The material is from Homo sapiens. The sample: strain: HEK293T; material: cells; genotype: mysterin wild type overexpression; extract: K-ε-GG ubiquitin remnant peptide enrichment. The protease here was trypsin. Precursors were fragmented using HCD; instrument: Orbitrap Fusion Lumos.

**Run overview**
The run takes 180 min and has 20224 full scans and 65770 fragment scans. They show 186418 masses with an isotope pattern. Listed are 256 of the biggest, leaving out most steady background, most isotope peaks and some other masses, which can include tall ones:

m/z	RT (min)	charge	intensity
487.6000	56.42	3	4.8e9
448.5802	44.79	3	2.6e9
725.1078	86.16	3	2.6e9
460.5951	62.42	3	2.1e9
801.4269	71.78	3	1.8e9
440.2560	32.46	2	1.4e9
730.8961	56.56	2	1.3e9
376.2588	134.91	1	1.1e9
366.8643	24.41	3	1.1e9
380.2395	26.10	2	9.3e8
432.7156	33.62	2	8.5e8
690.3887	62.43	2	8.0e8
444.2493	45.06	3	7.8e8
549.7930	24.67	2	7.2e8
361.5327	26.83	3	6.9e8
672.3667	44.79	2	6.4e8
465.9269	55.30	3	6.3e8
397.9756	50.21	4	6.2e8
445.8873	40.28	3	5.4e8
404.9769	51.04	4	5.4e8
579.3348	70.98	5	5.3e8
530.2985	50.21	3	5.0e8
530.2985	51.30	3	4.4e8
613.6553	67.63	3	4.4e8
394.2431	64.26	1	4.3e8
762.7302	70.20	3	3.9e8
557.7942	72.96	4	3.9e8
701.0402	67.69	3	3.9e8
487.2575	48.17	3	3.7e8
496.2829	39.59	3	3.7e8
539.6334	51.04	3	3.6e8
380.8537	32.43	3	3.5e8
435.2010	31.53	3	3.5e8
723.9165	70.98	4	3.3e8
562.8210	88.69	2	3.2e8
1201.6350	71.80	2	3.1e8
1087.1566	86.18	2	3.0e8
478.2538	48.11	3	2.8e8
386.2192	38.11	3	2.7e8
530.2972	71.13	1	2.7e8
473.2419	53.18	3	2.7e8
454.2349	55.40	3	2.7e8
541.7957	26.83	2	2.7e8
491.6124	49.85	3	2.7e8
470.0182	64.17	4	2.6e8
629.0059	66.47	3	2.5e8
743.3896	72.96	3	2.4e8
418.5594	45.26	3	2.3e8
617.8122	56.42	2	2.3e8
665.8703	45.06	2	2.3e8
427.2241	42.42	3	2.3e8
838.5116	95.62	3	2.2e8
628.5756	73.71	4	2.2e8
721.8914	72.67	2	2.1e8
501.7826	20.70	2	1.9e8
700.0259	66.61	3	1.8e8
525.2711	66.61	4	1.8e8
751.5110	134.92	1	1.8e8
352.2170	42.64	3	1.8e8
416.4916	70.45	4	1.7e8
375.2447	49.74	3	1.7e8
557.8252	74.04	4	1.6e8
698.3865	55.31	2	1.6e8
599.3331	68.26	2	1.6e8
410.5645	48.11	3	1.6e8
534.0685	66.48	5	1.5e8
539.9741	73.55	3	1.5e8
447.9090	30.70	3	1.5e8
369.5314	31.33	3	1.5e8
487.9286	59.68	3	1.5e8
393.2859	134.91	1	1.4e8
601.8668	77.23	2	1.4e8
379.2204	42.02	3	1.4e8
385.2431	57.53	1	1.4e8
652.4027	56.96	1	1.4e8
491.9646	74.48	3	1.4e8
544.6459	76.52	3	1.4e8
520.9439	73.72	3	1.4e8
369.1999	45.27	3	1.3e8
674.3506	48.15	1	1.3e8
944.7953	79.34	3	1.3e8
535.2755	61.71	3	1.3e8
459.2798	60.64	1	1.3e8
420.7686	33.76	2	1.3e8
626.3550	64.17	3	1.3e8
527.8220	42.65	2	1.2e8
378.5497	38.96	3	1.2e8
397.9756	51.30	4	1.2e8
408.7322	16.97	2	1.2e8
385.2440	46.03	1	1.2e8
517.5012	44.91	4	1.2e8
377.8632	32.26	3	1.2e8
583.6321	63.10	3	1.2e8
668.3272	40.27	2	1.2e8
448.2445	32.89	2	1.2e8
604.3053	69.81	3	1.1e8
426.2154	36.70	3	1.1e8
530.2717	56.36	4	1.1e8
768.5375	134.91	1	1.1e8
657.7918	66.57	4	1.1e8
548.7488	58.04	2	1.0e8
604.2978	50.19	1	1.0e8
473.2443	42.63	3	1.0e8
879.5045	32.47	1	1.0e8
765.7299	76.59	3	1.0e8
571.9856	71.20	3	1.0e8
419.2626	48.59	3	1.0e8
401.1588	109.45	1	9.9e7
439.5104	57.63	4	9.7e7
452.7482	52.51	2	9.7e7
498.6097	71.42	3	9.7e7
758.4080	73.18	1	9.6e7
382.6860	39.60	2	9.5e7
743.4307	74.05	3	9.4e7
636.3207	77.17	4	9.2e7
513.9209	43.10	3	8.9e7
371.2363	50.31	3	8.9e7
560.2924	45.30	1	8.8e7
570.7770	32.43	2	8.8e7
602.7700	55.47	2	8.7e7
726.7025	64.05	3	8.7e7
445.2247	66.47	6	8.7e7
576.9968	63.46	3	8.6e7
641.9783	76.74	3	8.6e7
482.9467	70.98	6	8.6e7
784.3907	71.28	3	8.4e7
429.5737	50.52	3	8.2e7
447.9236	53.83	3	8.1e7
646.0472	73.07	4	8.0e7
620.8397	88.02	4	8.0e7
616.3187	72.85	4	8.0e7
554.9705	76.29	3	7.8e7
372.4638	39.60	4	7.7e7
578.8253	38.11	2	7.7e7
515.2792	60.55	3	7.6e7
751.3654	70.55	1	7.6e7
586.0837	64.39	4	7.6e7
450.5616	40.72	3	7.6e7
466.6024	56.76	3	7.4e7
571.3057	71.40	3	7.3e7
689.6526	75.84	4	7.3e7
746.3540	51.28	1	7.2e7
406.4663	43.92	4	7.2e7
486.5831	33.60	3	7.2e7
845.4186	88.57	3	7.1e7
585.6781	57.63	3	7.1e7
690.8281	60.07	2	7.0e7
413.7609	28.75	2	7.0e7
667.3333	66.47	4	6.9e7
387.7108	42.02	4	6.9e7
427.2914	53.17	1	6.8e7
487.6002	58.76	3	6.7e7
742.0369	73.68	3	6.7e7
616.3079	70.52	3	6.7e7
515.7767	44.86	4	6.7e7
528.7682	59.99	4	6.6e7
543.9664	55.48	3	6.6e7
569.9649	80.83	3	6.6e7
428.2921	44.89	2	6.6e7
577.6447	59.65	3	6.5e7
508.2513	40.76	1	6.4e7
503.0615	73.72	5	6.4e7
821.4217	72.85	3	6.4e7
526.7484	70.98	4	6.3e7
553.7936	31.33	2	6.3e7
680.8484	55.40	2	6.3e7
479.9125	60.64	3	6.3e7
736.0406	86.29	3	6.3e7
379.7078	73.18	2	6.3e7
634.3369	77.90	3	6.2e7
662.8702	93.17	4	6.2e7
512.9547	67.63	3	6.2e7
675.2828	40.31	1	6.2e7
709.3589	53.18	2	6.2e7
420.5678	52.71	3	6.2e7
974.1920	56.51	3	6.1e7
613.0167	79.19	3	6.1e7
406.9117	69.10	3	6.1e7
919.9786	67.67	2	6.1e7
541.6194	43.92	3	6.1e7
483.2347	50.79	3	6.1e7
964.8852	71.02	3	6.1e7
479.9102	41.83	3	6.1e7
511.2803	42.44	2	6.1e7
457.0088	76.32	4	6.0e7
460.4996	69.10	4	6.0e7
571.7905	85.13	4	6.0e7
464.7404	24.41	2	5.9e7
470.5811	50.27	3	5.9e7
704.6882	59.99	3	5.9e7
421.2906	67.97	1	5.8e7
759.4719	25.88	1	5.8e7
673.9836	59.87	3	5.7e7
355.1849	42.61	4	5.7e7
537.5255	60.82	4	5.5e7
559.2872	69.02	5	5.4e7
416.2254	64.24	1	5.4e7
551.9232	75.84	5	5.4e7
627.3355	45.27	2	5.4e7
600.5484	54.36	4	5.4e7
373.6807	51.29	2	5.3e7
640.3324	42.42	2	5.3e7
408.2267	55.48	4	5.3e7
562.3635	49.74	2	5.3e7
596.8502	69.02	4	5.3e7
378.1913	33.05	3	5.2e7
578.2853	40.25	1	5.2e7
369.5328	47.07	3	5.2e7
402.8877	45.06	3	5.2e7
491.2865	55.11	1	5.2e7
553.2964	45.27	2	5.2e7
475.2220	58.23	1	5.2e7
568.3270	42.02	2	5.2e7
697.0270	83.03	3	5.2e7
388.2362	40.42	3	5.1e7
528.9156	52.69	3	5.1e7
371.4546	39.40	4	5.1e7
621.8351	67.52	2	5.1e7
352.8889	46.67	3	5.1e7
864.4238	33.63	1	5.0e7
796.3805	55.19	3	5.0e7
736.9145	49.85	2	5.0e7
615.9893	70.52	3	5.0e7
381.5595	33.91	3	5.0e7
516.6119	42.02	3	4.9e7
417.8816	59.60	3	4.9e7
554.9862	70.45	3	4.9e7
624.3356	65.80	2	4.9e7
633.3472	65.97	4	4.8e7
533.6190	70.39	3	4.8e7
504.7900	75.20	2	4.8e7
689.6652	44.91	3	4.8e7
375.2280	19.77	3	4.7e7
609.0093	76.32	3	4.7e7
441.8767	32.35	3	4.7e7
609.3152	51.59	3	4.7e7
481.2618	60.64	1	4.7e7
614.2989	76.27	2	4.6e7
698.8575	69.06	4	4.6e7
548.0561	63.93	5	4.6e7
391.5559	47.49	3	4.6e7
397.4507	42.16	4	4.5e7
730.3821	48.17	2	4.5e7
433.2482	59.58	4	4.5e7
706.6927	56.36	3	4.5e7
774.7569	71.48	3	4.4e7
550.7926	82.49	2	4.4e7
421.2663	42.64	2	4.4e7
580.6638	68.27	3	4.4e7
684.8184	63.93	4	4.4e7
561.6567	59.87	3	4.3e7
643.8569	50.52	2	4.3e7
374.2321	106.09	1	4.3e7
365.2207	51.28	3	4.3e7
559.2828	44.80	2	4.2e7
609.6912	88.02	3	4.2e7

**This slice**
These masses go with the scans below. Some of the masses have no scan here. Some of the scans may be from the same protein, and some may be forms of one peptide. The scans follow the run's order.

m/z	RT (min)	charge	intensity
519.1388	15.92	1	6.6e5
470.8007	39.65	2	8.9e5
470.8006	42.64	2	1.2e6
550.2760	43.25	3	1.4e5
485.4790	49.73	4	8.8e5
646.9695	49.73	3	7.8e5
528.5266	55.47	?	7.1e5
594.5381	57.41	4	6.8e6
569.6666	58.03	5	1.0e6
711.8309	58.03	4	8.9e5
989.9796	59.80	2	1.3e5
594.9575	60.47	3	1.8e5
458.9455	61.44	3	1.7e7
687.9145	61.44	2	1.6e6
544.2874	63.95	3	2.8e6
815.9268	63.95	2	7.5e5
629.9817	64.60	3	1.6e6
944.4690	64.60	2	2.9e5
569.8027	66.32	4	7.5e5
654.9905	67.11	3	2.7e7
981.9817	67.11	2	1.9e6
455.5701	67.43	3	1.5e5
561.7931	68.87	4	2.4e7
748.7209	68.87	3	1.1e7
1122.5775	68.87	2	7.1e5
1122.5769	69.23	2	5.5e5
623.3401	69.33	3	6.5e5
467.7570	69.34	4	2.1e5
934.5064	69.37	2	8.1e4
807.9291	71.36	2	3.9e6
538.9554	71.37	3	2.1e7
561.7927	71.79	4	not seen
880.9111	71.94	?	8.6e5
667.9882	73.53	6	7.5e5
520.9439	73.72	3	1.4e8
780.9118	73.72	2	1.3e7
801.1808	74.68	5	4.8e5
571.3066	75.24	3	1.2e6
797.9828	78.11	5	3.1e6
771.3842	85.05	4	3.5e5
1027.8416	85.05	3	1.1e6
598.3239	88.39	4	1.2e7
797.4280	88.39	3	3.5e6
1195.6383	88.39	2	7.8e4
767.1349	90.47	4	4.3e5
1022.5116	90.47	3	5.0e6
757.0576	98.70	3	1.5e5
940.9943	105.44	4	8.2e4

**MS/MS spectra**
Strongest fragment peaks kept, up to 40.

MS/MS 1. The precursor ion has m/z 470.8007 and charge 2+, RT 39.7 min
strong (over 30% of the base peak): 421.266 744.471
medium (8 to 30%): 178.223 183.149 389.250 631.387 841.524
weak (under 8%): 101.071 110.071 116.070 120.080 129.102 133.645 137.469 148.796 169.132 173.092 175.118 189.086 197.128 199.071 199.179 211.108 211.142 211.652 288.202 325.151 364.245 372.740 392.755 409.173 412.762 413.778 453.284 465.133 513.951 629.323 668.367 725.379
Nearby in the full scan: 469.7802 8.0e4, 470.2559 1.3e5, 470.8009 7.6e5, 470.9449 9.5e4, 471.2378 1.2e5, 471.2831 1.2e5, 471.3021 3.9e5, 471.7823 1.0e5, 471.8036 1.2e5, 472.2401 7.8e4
First choice: VPLK(gg)TIR (very high, 99%)
Peak identities:
mz,ion
175.12,y1
288.20,y2
389.25,y3
631.39,y4
744.47,y5
372.74,y5++
841.52,y6
421.27,y6++
197.13,b2
169.13,a2
183.15,int. PL-CO
211.14,int. PL
453.28,int. PLK(gg)

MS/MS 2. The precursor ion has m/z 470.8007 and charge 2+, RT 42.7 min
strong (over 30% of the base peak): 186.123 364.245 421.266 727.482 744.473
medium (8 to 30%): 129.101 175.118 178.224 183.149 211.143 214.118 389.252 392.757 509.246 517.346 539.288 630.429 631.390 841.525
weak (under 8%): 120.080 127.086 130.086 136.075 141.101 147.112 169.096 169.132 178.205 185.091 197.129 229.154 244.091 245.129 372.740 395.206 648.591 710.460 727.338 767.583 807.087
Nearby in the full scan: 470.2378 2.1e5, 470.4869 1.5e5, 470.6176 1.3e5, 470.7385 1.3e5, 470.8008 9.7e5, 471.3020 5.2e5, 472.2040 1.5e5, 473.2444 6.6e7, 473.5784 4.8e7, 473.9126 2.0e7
First choice: NVPLKTIR (high, 85%)
Peak identities:
mz,ion
175.12,y1
389.25,y3
517.35,y4
630.43,y5
727.48,y6
364.25,y6++
214.12,b2
710.46,y6-NH3
186.12,a2
169.13,int. VP-CO
183.15,int. PL-CO
197.13,int. VP
211.14,int. PL

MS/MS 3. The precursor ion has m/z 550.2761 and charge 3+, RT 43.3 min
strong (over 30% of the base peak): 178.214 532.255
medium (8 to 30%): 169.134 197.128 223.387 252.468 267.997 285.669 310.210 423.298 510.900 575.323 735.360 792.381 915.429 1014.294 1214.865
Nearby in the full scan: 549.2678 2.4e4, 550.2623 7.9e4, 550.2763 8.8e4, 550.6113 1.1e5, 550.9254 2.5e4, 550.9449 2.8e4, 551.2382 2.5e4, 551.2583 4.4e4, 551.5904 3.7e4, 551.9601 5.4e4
First choice: PVIIM(ox)GETGC(cam)GK(gg)TR (high, 90%)
Peak identities:
mz,ion
575.32,y4
735.36,y5
792.38,y6
197.13,b2
310.21,b3
423.30,b4
169.13,a2

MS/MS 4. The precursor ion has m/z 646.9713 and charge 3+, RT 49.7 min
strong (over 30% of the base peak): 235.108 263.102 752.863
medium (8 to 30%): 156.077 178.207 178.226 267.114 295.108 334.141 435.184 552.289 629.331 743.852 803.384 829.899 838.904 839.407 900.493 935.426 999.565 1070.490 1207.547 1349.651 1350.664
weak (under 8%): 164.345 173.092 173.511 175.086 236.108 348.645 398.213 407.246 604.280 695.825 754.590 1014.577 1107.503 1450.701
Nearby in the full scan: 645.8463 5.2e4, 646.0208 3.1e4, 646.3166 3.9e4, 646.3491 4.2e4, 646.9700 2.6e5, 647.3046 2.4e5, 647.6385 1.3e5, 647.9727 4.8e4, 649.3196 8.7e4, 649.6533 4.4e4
First choice: DFATPSLHTSDQSPGK(gg)H (very high, 99%)
Peak identities:
mz,ion
156.08,y1
398.21,y2
552.29,y4
1070.49,y9
1207.55,y10
604.28,y10++
752.86,y13++
803.38,y14++
838.90,y15++
263.10,b2
334.14,b3
435.18,b4
695.83,y12-NH3++
743.85,y13-H2O++
829.90,y15-H2O++
235.11,a2
173.09,int. AT
236.11,a2 isotope
839.41,y15++ isotope

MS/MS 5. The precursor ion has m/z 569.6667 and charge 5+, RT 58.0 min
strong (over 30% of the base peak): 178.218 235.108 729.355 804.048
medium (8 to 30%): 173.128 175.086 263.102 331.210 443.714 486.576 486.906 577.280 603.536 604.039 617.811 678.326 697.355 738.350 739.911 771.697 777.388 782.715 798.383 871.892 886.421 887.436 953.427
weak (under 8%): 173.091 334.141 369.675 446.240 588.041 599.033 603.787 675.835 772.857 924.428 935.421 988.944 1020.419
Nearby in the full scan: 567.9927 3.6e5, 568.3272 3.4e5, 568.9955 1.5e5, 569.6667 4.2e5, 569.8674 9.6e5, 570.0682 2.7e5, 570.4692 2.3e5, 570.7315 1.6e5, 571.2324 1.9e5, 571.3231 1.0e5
First choice: DFATPSLHTSDQSPGK(gg)HM(ox)VTMDGVR (very high, 99%)
Peak identities:
mz,ion
331.21,y3
446.24,y4
577.28,y5
678.33,y6
777.39,y7
924.43,y8
729.36,y12++
486.58,y12+++
772.86,y13++
771.70,y20+++
804.05,y21+++
263.10,b2
334.14,b3
697.36,y12-CH4SO++
235.11,a2
173.09,int. AT
486.91,y12+++ isotope

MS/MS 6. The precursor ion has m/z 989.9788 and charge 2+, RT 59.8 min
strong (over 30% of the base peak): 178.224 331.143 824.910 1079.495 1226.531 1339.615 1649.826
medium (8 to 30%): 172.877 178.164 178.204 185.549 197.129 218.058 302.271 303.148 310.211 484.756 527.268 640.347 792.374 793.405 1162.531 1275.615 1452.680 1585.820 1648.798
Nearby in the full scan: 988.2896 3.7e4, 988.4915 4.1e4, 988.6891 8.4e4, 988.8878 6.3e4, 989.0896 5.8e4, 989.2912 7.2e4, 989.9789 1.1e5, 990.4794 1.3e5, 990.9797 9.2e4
Against scan 3, this peptide measures about 330.14 Da heavier. Recurring here: scan 3's y6. Moved by the same mass: scan 3's b2 to 527.27 (b5 here), b3 to 640.35 (b6 here).
First choice: C(cam)GIPVIIM(ox)GETGC(cam)GK(gg)TR (high, 90%)
Peak identities:
mz,ion
792.37,y6
1079.50,y9
1226.53,y10
1339.62,y11
1452.68,y12
1648.80,y14
824.91,y14++
218.06,b2
331.14,b3
527.27,b5
640.35,b6
1162.53,y10-CH4SO
1275.62,y11-CH4SO
303.15,a3
197.13,int. PV
310.21,int. IPV

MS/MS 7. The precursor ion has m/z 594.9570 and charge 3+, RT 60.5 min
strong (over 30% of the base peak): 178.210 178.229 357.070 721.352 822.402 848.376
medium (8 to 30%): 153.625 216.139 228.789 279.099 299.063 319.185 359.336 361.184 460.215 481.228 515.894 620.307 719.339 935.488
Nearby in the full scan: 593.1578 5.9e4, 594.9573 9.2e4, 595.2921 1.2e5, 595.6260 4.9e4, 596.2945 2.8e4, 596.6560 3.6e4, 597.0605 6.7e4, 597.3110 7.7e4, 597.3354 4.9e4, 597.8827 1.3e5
First choice: PDK(gg)TYELTTDNMLK (high, 90%)
Peak identities:
mz,ion
620.31,y5
721.35,y6
361.18,y6++
822.40,y7
935.49,y8
719.34,b5
848.38,b6
481.23,b7++

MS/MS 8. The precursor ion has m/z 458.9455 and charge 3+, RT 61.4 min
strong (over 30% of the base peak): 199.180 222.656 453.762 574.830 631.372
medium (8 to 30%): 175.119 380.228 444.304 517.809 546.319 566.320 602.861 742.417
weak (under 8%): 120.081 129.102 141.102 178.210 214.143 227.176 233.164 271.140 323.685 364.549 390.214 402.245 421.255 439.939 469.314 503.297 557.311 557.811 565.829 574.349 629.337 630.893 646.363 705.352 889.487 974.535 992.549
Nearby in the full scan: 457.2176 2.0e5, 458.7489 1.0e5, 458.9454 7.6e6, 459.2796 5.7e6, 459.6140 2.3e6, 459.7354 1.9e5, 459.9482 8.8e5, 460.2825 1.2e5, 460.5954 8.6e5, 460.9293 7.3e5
First choice: LIK(gg)FLSDLRR (very high, 99%)
Peak identities:
mz,ion
175.12,y1
444.30,y3
222.66,y3++
646.36,y5
323.69,y5++
380.23,y6++
453.76,y7++
574.83,y8++
631.37,y9++
227.18,b2
469.31,b3
214.14,y3-NH3++
629.34,y5-NH3
742.42,y6-NH3
889.49,y7-NH3
565.83,y8-H2O++
566.32,y8-NH3++
199.18,a2
390.21,int. K(gg)F
503.30,int. IK(gg)F
120.08,immonium F

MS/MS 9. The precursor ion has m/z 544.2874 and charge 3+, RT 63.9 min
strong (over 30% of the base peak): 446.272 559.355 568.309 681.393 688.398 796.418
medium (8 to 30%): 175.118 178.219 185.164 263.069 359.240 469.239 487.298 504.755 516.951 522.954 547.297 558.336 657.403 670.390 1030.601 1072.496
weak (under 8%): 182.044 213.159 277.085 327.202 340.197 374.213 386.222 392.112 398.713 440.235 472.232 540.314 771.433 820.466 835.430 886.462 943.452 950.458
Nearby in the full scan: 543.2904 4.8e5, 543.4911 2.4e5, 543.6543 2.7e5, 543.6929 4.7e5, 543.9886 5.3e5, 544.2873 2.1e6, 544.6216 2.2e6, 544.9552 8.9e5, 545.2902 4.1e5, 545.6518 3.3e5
First choice: PK(gg)EVIDM(ox)ELSALR (very high, 99%)
Peak identities:
mz,ion
175.12,y1
359.24,y3
446.27,y4
559.36,y5
688.40,y6
835.43,y7
950.46,y8
340.20,b2
469.24,b3
568.31,b4
681.39,b5
796.42,b6
398.71,b6++
943.45,b7
472.23,b7++
1072.50,b8
670.39,y6-H2O
771.43,y7-CH4SO
886.46,y8-CH4SO
540.31,a4
522.95,prec-CH4SO+++
185.16,int. VI-CO
213.16,int. VI
263.07,int. DM(ox)
277.09,int. M(ox)E
392.11,int. DM(ox)E

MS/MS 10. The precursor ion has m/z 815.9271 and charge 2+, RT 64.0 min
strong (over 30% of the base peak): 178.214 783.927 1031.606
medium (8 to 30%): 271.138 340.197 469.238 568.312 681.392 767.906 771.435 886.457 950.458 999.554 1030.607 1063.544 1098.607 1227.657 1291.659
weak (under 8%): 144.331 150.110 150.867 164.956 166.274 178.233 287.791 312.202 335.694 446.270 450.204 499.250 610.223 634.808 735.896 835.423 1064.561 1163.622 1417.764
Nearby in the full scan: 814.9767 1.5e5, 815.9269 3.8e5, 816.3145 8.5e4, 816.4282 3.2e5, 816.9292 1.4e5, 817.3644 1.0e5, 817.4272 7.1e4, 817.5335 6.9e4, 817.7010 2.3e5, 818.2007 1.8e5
Same neutral mass as scan 9, in a different charge state and at about the same time. Recurring here: scan 9's b2, b3, b4, b5, y4, y7 and y8.
First choice: PK(gg)EVIDM(ox)ELSALR (very high, 99%)
Peak identities:
mz,ion
446.27,y4
835.42,y7
950.46,y8
1063.54,y9
1291.66,y11
340.20,b2
469.24,b3
568.31,b4
681.39,b5
335.69,y6-H2O++
771.44,y7-CH4SO
886.46,y8-CH4SO
1098.61,y10-CH4SO
1227.66,y11-CH4SO
312.20,a2
783.93,prec-CH4SO++

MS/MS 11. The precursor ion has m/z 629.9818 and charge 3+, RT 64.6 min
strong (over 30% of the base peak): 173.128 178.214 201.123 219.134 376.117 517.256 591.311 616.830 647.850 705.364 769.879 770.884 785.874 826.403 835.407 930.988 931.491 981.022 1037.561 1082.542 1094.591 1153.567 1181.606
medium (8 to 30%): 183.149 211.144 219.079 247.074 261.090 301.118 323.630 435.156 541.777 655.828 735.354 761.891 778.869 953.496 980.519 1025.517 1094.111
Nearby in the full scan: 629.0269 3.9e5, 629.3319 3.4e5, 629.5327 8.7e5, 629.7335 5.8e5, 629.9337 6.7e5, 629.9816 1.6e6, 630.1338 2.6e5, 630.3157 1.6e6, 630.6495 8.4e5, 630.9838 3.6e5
First choice: VTC(cam)RPPK(gg)EVIDMELS (very high, 99%)
Peak identities:
mz,ion
219.13,y2
201.12,b2
517.26,b4
953.50,b7
1082.54,b8
541.78,b8++
1181.61,b9
591.31,b9++
647.85,b10++
705.36,b11++
770.88,b12++
835.41,b13++
826.40,b13-H2O++
173.13,a2
219.08,int. DM-CO
247.07,int. DM
261.09,int. ME
376.12,int. DME

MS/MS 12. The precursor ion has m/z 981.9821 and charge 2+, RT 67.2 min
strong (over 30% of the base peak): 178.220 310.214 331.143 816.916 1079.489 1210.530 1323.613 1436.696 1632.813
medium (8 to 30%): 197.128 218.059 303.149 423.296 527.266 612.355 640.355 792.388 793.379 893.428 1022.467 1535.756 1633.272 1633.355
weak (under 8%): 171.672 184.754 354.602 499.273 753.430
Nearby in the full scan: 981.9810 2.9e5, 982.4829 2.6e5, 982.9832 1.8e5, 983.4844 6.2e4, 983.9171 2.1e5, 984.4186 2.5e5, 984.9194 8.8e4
Relative to scan 6, the neutral mass is about 15.99 Da lighter. Shared peaks include scan 6's b2, b3, b5, b6, y6 and y9. Moved by the same mass, divided by the ion's charge: scan 6's y10 to 1210.53, y11 to 1323.61, y12 to 1436.70, y14 to 1632.81, y14++ to 816.92.
First choice: C(cam)GIPVIIMGETGC(cam)GK(gg)TR (very high, 99%)
Peak identities:
mz,ion
792.39,y6
893.43,y7
1022.47,y8
1079.49,y9
1210.53,y10
1323.61,y11
1436.70,y12
1535.76,y13
1632.81,y14
816.92,y14++
218.06,b2
331.14,b3
527.27,b5
640.36,b6
753.43,b7
303.15,a3
499.27,a5
612.36,a6
197.13,int. PV
310.21,int. IPV
423.30,int. IPVI

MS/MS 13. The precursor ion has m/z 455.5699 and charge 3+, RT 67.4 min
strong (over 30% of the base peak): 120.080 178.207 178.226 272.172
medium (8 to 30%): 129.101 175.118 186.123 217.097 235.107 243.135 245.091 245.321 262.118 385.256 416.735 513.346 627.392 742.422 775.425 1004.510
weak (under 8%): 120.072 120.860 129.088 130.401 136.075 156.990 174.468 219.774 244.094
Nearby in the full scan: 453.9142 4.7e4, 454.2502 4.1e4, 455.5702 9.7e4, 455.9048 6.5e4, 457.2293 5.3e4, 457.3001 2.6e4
First choice: FNVDFDK(gg)LPR (very high, 99%)
Peak identities:
mz,ion
175.12,y1
272.17,y2
385.26,y3
627.39,y4
742.42,y5
1004.51,y7
262.12,b2
245.09,b2-NH3
120.08,immonium F

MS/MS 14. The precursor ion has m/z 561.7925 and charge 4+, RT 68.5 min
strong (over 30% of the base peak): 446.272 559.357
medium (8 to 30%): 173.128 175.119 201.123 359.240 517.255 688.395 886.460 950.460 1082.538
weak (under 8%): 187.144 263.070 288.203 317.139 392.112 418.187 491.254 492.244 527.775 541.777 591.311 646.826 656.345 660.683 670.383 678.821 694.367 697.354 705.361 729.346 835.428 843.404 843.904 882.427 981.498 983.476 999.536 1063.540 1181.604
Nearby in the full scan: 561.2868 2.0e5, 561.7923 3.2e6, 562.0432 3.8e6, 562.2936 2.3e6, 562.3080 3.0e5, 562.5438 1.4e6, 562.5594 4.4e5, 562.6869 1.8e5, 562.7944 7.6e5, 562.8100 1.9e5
Against scan 9, this peptide measures about 613.30 Da heavier. Recurring here: scan 9's y1, y3, y4, y5, y6, y7 and y8. Shifted by that mass, divided by the ion's charge: scan 9's b3 to 1082.54 (b8 here), b4 to 1181.60 (b9 here), b6++ to 705.36 (b11++ here).
First choice: VTC(cam)RPPK(gg)EVIDM(ox)ELSALR (very high, 99%)
Peak identities:
mz,ion
175.12,y1
288.20,y2
359.24,y3
446.27,y4
559.36,y5
688.40,y6
835.43,y7
950.46,y8
1063.54,y9
201.12,b2
517.26,b4
1082.54,b8
541.78,b8++
1181.60,b9
591.31,b9++
705.36,b11++
843.40,b13++
670.38,y6-H2O
886.46,y8-CH4SO
173.13,a2
263.07,int. DM(ox)
317.14,int. C(cam)R
392.11,int. DM(ox)E
418.19,int. TC(cam)R
843.90,b13++ isotope

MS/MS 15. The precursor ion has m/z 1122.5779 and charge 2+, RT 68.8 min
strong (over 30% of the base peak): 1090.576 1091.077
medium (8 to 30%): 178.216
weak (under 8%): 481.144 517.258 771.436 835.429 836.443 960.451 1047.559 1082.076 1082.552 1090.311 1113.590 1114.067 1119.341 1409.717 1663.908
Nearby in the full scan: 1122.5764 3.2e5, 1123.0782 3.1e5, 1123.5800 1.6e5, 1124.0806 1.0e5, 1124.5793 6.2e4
Same neutral mass as scan 14, at another charge and at about the same time. Recurring here: scan 14's b4, b8 and y7.
First choice: VTC(cam)RPPK(gg)EVIDM(ox)ELSALR (low, 60%)
Peak identities:
mz,ion
835.43,y7
517.26,b4
1082.55,b8
1409.72,b11
771.44,y7-CH4SO
1663.91,y14-CH4SO
1090.58,prec-CH4SO++
1113.59,prec-H2O++
1114.07,prec-NH3++
1091.08,prec-CH4SO++ isotope

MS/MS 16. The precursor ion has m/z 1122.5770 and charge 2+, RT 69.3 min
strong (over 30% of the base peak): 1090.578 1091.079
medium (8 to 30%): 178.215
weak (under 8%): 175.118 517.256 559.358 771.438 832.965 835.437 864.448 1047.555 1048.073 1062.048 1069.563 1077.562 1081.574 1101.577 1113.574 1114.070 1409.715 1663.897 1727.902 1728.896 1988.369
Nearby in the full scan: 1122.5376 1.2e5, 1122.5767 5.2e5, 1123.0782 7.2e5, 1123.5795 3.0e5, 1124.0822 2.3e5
The same neutral mass as scan 14, in a different charge state. Recurring here: scan 14's b4, y1, y5 and y7.
First choice: VTC(cam)RPPK(gg)EVIDM(ox)ELSALR (low, 60%)
Peak identities:
mz,ion
175.12,y1
559.36,y5
835.44,y7
1727.90,y14
864.45,y14++
517.26,b4
1409.72,b11
771.44,y7-CH4SO
1663.90,y14-CH4SO
1090.58,prec-CH4SO++
1113.57,prec-H2O++
1114.07,prec-NH3++
1091.08,prec-CH4SO++ isotope
1728.90,y14 isotope

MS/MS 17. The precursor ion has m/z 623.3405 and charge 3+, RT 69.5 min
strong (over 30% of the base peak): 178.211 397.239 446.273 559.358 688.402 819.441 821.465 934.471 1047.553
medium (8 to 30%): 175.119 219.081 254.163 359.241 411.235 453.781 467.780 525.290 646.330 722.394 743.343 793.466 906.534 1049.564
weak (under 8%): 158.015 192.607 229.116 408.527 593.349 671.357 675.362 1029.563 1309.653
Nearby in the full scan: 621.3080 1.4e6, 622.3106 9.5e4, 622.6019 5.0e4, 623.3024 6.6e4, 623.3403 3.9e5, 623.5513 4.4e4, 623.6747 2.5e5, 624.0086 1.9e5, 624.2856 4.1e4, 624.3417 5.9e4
Against scan 9, this peptide measures about 237.16 Da heavier. Recurring here: scan 9's y1, y3, y4, y5 and y6. Shifted by that mass: scan 9's b8 to 1309.65 (b10 here).
First choice: RPPK(gg)EVIDMELSALR (very high, 99%)
Peak identities:
mz,ion
175.12,y1
359.24,y3
446.27,y4
559.36,y5
688.40,y6
819.44,y7
934.47,y8
1047.55,y9
254.16,b2
593.35,b4
722.39,b5
821.47,b6
411.24,b6++
467.78,b7++
1049.56,b8
525.29,b8++
1309.65,b10
646.33,b10-H2O++
793.47,a6

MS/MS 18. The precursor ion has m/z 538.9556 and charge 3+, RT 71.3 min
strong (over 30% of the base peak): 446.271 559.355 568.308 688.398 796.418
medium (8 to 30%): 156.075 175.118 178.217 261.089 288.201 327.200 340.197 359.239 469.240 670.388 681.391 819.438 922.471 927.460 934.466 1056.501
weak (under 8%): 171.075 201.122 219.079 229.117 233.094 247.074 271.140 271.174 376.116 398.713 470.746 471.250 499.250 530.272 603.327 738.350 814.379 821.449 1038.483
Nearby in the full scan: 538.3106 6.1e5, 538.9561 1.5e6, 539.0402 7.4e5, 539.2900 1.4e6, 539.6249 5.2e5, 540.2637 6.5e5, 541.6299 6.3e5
Relative to scan 10, this peptide measures about 15.99 Da lighter. Shared peaks include scan 10's b2, b3, b4, b5 and y4. Moved by the same mass: scan 10's y7 to 819.44, y8 to 934.47.
First choice: PK(gg)EVIDMELSALR (very high, 99%)
Peak identities:
mz,ion
175.12,y1
288.20,y2
359.24,y3
446.27,y4
559.36,y5
688.40,y6
819.44,y7
934.47,y8
340.20,b2
469.24,b3
568.31,b4
681.39,b5
796.42,b6
398.71,b6++
927.46,b7
1056.50,b8
271.17,y2-NH3
670.39,y6-H2O
1038.48,b8-H2O
201.12,int. LS
219.08,int. DM-CO
229.12,int. EV
233.09,int. ME-CO
247.07,int. DM
261.09,int. ME
376.12,int. DME

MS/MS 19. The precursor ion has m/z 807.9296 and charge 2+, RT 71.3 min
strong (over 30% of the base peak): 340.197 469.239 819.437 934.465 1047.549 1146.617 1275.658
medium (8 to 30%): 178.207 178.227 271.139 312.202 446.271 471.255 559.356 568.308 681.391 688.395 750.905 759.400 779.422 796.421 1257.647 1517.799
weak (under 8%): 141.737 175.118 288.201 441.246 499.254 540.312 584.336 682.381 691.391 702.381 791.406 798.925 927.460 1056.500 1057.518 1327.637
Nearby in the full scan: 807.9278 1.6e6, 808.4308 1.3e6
Same neutral mass as scan 18, in a different charge state and at about the same time. The peaks in common include scan 18's b8, y1, y2, y4, y5, y6, y7 and y8.
First choice: PK(gg)EVIDMELSALR (very high, 99%)
Peak identities:
mz,ion
175.12,y1
288.20,y2
446.27,y4
559.36,y5
688.40,y6
819.44,y7
934.47,y8
1047.55,y9
1146.62,y10
1275.66,y11
1517.80,y12
759.40,y12++
340.20,b2
469.24,b3
568.31,b4
681.39,b5
796.42,b6
927.46,b7
1056.50,b8
1257.65,y11-H2O
312.20,a2
441.25,a3
540.31,a4
798.93,prec-H2O++
471.26,int. K(gg)EV
584.34,int. K(gg)EVI

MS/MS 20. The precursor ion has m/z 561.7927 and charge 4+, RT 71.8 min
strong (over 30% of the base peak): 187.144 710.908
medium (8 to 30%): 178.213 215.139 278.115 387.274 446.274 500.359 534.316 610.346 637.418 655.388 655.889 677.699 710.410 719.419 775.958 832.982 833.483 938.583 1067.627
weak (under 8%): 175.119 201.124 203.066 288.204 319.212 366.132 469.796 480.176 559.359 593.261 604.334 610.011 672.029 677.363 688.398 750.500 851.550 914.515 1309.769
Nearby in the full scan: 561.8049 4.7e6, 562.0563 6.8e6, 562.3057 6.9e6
Same precursor as scan 14, but 3 min later. Recurring here: scan 14's b2, y1, y2, y4, y5 and y6.
First choice: VTC(cam)RPPK(gg)EVIDM(ox)ELSALR (high, 90%)
Peak identities:
mz,ion
175.12,y1
288.20,y2
446.27,y4
559.36,y5
688.40,y6
201.12,b2

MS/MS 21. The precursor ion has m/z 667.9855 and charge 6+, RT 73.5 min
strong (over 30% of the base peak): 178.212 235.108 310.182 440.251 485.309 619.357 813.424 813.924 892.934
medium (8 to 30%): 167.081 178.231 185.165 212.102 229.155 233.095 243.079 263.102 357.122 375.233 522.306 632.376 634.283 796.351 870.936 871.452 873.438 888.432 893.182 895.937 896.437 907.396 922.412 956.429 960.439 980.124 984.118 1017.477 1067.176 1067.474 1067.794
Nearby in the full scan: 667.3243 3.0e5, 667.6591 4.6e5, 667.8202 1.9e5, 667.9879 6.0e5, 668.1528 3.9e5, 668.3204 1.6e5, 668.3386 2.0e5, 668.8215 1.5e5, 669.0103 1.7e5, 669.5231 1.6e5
First choice: DFATPSLHTSDQSPGK(gg)HMVTM(ox)DGVREEDLAPFSLR at M+1 (very low, 30%); alternatively DFATPSLHTSDQSPGK(gg)HM(ox)VTMDGVREEDLAPFSLR at M+1 (very low, 25%)
Peak identities for the first candidate:
mz,ion
375.23,y3
522.31,y4
619.36,y5
310.18,y5++
263.10,b2
1067.47,b19-NH3++
235.11,a2

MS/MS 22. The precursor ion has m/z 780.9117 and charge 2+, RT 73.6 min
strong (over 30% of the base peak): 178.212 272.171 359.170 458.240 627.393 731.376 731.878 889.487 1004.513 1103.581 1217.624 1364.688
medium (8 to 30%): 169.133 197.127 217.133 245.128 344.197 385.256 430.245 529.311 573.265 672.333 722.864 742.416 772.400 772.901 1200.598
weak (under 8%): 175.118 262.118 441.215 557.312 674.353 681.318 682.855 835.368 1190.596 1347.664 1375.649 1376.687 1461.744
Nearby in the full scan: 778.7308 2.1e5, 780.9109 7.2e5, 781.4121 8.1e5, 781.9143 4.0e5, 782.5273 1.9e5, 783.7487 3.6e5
Compared with scan 13, the neutral mass is about 196.12 Da heavier. Recurring here: scan 13's y1, y2, y3, y4, y5 and y7. Shifted by that mass: that scan's b2 to 458.24 (b4 here).
First choice: VPFNVDFDK(gg)LPR (very high, 99%)
Peak identities:
mz,ion
175.12,y1
272.17,y2
385.26,y3
627.39,y4
742.42,y5
889.49,y6
1004.51,y7
1103.58,y8
1217.62,y9
1364.69,y10
682.86,y10++
1461.74,y11
731.38,y11++
197.13,b2
344.20,b3
458.24,b4
557.31,b5
672.33,b6
1200.60,y9-NH3
1347.66,y10-NH3
722.86,y11-NH3++
441.22,b4-NH3
169.13,a2
430.25,a4
529.31,a5
772.40,prec-NH3++
217.13,int. PF-CO
245.13,int. PF
262.12,int. FN
359.17,int. PFN
573.27,int. PFNVD
731.88,y11++ isotope
772.90,prec-NH3++ isotope

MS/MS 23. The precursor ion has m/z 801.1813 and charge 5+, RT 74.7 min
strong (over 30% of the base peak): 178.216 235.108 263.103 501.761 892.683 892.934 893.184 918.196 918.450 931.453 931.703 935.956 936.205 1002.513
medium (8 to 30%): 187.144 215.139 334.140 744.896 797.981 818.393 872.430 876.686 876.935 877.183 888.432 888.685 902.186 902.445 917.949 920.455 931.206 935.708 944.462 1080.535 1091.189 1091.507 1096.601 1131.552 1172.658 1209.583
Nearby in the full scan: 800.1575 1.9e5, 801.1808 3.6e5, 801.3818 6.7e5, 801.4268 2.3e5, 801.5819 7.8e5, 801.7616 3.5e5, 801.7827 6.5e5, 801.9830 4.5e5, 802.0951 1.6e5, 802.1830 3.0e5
Relative to scan 5, this peptide measures about 1157.57 Da heavier. Recurring here: that scan's b2 and b3. Moved by the same mass, divided by the ion's charge: that scan's y12+++ to 872.43 (y22+++ here).
First choice: DFATPSLHTSDQSPGK(gg)HM(ox)VTMDGVREEDLAPFSLR (low, 55%)
Peak identities:
mz,ion
744.90,y13++
918.45,y16++
872.43,y22+++
263.10,b2
334.14,b3
235.11,a2

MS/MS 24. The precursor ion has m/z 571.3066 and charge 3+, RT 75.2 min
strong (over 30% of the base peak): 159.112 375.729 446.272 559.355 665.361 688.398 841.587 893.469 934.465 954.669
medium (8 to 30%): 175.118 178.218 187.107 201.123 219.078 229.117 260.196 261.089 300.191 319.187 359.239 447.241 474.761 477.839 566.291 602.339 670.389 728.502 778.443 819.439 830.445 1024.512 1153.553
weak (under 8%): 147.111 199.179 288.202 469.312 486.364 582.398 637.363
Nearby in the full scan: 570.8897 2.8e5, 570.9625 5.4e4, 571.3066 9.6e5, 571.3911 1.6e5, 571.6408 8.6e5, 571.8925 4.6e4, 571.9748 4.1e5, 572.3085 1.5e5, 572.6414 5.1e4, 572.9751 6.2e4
Against scan 18, the neutral mass is about 97.05 Da heavier. Recurring here: that scan's y1, y2, y3, y4, y5, y6, y7 and y8. Moved by the same mass, divided by the ion's charge: scan 18's b3 to 566.29 (b4 here), b4 to 665.36 (b5 here), b5 to 778.44 (b6 here), b6 to 893.47 (b7 here), b6++ to 447.24 (b7++ here).
First choice: PPK(gg)EVIDMELSALR (very high, 99%)
Peak identities:
mz,ion
175.12,y1
288.20,y2
359.24,y3
446.27,y4
559.36,y5
688.40,y6
819.44,y7
934.47,y8
566.29,b4
665.36,b5
778.44,b6
893.47,b7
447.24,b7++
1024.51,b8
1153.55,b9
670.39,y6-H2O
637.36,a5
201.12,int. LS
229.12,int. EV
261.09,int. ME

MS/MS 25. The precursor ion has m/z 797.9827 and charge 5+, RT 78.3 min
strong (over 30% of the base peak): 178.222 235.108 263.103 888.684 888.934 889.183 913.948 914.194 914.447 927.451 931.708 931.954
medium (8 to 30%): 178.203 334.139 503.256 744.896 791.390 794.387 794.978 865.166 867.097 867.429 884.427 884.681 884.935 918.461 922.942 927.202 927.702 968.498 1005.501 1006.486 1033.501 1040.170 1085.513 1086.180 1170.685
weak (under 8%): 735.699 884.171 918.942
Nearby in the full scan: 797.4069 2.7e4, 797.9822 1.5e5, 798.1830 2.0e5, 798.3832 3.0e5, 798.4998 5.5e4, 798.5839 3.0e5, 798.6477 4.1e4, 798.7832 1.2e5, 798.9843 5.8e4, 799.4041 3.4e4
Against scan 5, this peptide measures about 1141.58 Da heavier. Recurring here: scan 5's b2 and b3. Moved by the same mass, divided by the ion's charge: that scan's y12+++ to 867.10 (y22+++ here).
First choice: DFATPSLHTSDQSPGK(gg)HMVTMDGVREEDLAPFSLR (low, 60%)
Peak identities:
mz,ion
744.90,y13++
918.46,y16++
1033.50,y18++
867.10,y22+++
1085.51,y28+++
263.10,b2
334.14,b3
235.11,a2
794.39,prec-H2O^5
867.43,y22+++ isotope

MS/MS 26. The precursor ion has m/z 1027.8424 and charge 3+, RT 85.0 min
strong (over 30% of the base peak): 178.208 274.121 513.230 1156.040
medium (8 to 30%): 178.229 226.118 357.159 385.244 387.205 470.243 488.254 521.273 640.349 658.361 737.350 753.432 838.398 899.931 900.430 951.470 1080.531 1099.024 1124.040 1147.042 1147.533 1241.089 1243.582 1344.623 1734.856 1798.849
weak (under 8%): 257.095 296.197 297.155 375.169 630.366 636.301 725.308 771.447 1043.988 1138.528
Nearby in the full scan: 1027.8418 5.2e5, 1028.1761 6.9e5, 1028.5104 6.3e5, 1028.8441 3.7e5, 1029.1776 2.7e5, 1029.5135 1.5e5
First choice: LC(cam)LTLGIPQATDPDK(gg)TYELTTDNM(ox)LK (very high, 99%)
Peak identities:
mz,ion
521.27,y4
636.30,y5
737.35,y6
838.40,y7
951.47,y8
1080.53,y9
1243.58,y10
1344.62,y11
1798.85,y14
899.93,y14++
1156.04,y19++
1241.09,y21++
274.12,b2
387.21,b3
488.25,b4
658.36,b6
771.45,b7
1734.86,y14-CH4SO
1124.04,y19-CH4SO++
1147.04,y19-H2O++
1147.53,y19-NH3++
470.24,b4-H2O
640.35,b6-H2O
753.43,b7-H2O
630.37,a6
226.12,int. PQ
297.16,int. PQA
357.16,int. C(cam)LT-H2O
375.17,int. C(cam)LT
385.24,int. LTLG
513.23,int. PQATD
900.43,y14++ isotope

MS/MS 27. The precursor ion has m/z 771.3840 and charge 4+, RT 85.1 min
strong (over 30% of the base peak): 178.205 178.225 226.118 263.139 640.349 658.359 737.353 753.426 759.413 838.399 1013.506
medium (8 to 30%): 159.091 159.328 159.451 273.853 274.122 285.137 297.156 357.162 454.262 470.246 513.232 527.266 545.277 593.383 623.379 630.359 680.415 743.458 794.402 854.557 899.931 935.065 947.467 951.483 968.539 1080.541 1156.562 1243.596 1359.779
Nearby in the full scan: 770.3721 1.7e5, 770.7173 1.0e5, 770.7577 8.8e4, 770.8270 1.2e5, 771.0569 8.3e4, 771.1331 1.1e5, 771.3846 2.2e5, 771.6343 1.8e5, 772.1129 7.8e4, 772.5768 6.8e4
First choice: LC(cam)LTLGIPQATDPDK(gg)TYELTTDNM(ox)LK at M+1 (high, 85%)
Peak identities:
mz,ion
737.35,y6
838.40,y7
951.48,y8
1243.60,y10
899.93,y14++
274.12,b2
658.36,b6
470.25,b4-H2O
640.35,b6-H2O
297.16,int. PQA
513.23,int. PQATD

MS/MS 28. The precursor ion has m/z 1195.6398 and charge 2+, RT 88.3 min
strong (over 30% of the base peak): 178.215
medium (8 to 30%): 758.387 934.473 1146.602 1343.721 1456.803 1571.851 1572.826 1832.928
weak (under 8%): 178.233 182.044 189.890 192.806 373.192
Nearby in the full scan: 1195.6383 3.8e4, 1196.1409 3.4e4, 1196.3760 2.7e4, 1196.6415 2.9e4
First choice: VPQFSFLDIFPK(gg)VTC(cam)RPPK (low, 60%)
Peak identities:
mz,ion
758.39,y6
1343.72,y10
1456.80,y11
1571.85,y12
934.47,b8

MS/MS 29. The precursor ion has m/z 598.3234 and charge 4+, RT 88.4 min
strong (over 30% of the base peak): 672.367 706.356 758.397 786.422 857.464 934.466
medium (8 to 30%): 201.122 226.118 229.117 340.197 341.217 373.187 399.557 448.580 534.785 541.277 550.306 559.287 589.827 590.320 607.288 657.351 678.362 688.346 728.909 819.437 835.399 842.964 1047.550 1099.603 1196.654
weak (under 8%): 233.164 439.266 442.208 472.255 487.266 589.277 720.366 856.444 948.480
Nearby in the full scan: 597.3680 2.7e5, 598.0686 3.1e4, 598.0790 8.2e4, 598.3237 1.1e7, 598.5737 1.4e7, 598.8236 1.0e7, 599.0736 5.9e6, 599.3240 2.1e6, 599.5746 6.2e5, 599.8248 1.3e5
First choice: VPQFSFLDIFPK(gg)VTC(cam)RPPK (high, 95%)
Peak identities:
mz,ion
341.22,y3
657.35,y5
758.40,y6
857.46,y7
1099.60,y8
550.31,y8++
1196.65,y9
399.56,y9+++
672.37,y10++
448.58,y10+++
728.91,y11++
786.42,y12++
842.96,y13++
472.26,b4
559.29,b5
706.36,b6
819.44,b7
934.47,b8
1047.55,b9
589.83,y9-H2O++
590.32,y9-NH3++
541.28,b5-H2O
688.35,b6-H2O
678.36,a6
201.12,int. VT
226.12,int. PQ
229.12,int. LD
340.20,int. PK(gg)
373.19,int. PQF
439.27,int. PK(gg)V
487.27,int. FPK(gg)
607.29,int. PQFSF
720.37,int. PQFSFL
856.44,int. PK(gg)VTC(cam)R

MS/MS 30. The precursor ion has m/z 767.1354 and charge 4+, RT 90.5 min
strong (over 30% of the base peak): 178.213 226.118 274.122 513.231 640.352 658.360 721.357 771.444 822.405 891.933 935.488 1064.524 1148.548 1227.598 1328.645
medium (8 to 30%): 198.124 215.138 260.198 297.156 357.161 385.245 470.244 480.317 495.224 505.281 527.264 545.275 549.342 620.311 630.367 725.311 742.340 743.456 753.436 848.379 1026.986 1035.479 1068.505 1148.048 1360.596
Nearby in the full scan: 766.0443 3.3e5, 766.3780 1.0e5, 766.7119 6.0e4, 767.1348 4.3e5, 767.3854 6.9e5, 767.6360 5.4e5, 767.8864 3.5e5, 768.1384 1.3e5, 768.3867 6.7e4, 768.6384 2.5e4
Relative to scan 26, this peptide measures about 15.99 Da lighter. Recurring here: that scan's b2, b6 and b7. Moved by the same mass: scan 26's y4 to 505.28, y5 to 620.31, y6 to 721.36, y7 to 822.41, y8 to 935.49.
First choice: LC(cam)LTLGIPQATDPDK(gg)TYELTTDNMLK (high, 95%)
Peak identities:
mz,ion
260.20,y2
505.28,y4
620.31,y5
721.36,y6
822.41,y7
935.49,y8
1064.52,y9
1227.60,y10
1328.65,y11
891.93,y14++
1035.48,y17++
1148.05,y19++
274.12,b2
658.36,b6
771.44,b7
1026.99,y17-NH3++
470.24,b4-H2O
640.35,b6-H2O
753.44,b7-H2O
630.37,a6
198.12,int. PQ-CO
215.14,int. LT
226.12,int. PQ
297.16,int. PQA
385.25,int. LTLG
513.23,int. PQATD
848.38,int. PDK(gg)TYE
1148.55,y19++ isotope

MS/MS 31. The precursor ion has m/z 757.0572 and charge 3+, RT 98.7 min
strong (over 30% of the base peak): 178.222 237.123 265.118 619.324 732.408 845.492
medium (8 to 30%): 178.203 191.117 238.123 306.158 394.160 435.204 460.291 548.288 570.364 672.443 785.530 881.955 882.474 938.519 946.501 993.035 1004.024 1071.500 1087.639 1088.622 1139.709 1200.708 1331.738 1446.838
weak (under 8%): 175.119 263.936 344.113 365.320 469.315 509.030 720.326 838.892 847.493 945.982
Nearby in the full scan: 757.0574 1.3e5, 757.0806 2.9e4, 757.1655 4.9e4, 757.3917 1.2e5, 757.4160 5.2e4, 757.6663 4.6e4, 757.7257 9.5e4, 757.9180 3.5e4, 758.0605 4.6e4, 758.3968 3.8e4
First choice: TYELTTDNMLK(gg)ILAIEMR (very high, 99%)
Peak identities:
mz,ion
175.12,y1
306.16,y2
435.20,y3
548.29,y4
619.32,y5
732.41,y6
845.49,y7
1087.64,y8
1200.71,y9
1331.74,y10
881.96,y14++
938.52,y15++
265.12,b2
394.16,b3
237.12,a2
469.32,int. LK(gg)I

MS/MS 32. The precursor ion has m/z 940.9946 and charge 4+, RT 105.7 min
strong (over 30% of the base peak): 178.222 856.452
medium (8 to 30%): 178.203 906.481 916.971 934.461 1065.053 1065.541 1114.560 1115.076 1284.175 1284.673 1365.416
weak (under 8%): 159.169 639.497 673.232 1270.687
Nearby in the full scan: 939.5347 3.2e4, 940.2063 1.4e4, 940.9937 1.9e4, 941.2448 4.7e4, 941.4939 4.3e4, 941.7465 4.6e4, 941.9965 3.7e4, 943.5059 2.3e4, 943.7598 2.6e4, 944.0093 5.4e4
First choice: VPQFSFLDIFPK(gg)VTC(cam)RPPK(gg)EVIDMELSALR (low, 40%)
Peak identities:
mz,ion
856.45,y14++
1065.05,y17++
1114.56,y18++
1284.18,y20++
934.46,b8
1065.54,b17-NH3++
1284.67,y20++ isotope

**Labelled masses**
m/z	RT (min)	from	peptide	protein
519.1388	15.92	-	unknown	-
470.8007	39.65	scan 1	VPLK(gg)TIR	RNF213
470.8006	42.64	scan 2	NVPLKTIR	RNF213
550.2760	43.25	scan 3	PVIIM(ox)GETGC(cam)GK(gg)TR	RNF213
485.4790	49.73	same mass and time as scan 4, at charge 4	DFATPSLHTSDQSPGK(gg)H	RNF213
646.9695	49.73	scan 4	DFATPSLHTSDQSPGK(gg)H	RNF213
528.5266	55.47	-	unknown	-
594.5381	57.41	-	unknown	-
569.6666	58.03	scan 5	DFATPSLHTSDQSPGK(gg)HM(ox)VTMDGVR	RNF213
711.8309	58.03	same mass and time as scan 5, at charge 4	DFATPSLHTSDQSPGK(gg)HM(ox)VTMDGVR	RNF213
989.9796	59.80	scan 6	C(cam)GIPVIIM(ox)GETGC(cam)GK(gg)TR	RNF213
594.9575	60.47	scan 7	PDK(gg)TYELTTDNMLK	RNF213
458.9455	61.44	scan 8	LIK(gg)FLSDLRR	RNF213
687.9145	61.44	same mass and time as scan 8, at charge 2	LIK(gg)FLSDLRR	RNF213
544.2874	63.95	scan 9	PK(gg)EVIDM(ox)ELSALR	RNF213
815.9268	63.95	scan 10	PK(gg)EVIDM(ox)ELSALR	RNF213
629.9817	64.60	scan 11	VTC(cam)RPPK(gg)EVIDMELS	RNF213
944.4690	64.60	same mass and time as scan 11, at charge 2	VTC(cam)RPPK(gg)EVIDMELS	RNF213
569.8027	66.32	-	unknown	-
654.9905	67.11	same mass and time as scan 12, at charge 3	C(cam)GIPVIIMGETGC(cam)GK(gg)TR	RNF213
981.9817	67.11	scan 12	C(cam)GIPVIIMGETGC(cam)GK(gg)TR	RNF213
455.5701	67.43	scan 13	FNVDFDK(gg)LPR	RNF213
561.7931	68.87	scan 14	VTC(cam)RPPK(gg)EVIDM(ox)ELSALR	RNF213
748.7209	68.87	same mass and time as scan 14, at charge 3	VTC(cam)RPPK(gg)EVIDM(ox)ELSALR	RNF213
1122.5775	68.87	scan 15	VTC(cam)RPPK(gg)EVIDM(ox)ELSALR (uncertain)	RNF213, if the peptide is right
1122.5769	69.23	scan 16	VTC(cam)RPPK(gg)EVIDM(ox)ELSALR (uncertain)	RNF213, if the peptide is right
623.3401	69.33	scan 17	RPPK(gg)EVIDMELSALR	RNF213
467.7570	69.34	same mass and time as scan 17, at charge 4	RPPK(gg)EVIDMELSALR	RNF213
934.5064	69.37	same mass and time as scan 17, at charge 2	RPPK(gg)EVIDMELSALR	RNF213
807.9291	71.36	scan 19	PK(gg)EVIDMELSALR	RNF213
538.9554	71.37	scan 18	PK(gg)EVIDMELSALR	RNF213
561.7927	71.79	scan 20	VTC(cam)RPPK(gg)EVIDM(ox)ELSALR	RNF213
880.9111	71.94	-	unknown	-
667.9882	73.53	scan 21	DFATPSLHTSDQSPGK(gg)HMVTM(ox)DGVREEDLAPFSLR at M+1 (only a guess)	RNF213, if the peptide is right
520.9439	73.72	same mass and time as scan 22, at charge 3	VPFNVDFDK(gg)LPR	RNF213
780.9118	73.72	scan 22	VPFNVDFDK(gg)LPR	RNF213
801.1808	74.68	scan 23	DFATPSLHTSDQSPGK(gg)HM(ox)VTMDGVREEDLAPFSLR (uncertain)	RNF213, if the peptide is right
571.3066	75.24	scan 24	PPK(gg)EVIDMELSALR	RNF213
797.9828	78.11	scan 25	DFATPSLHTSDQSPGK(gg)HMVTMDGVREEDLAPFSLR (uncertain)	RNF213, if the peptide is right
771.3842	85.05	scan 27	LC(cam)LTLGIPQATDPDK(gg)TYELTTDNM(ox)LK at M+1	RNF213
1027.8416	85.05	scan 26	LC(cam)LTLGIPQATDPDK(gg)TYELTTDNM(ox)LK	RNF213
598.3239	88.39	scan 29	VPQFSFLDIFPK(gg)VTC(cam)RPPK	RNF213
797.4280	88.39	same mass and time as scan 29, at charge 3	VPQFSFLDIFPK(gg)VTC(cam)RPPK	RNF213
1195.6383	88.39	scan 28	VPQFSFLDIFPK(gg)VTC(cam)RPPK (uncertain)	RNF213, if the peptide is right
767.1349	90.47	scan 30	LC(cam)LTLGIPQATDPDK(gg)TYELTTDNMLK	RNF213
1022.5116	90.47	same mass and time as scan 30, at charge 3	LC(cam)LTLGIPQATDPDK(gg)TYELTTDNMLK	RNF213
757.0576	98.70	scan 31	TYELTTDNMLK(gg)ILAIEMR	RNF213
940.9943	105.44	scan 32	VPQFSFLDIFPK(gg)VTC(cam)RPPK(gg)EVIDMELSALR (only a guess)	RNF213, if the peptide is right

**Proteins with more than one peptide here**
- Scans 1, 2, 3, 4, 5, 6, 7, 8, 9, 10, 11, 12, 13, 14, 17, 18, 19, 20, 22, 24, 26, 27, 29, 30 and 31: 18 peptides of E3 ubiquitin-protein ligase RNF213 (RNF213, Q63HN8). These scans cover residues 2017-2024, 2118-2147, 2261-2285, 2359-2370, 2377-2409 and 2412-2438 of its 5207 residues. Scans 15, 16, 21, 23, 25, 28 and 32 may belong here too.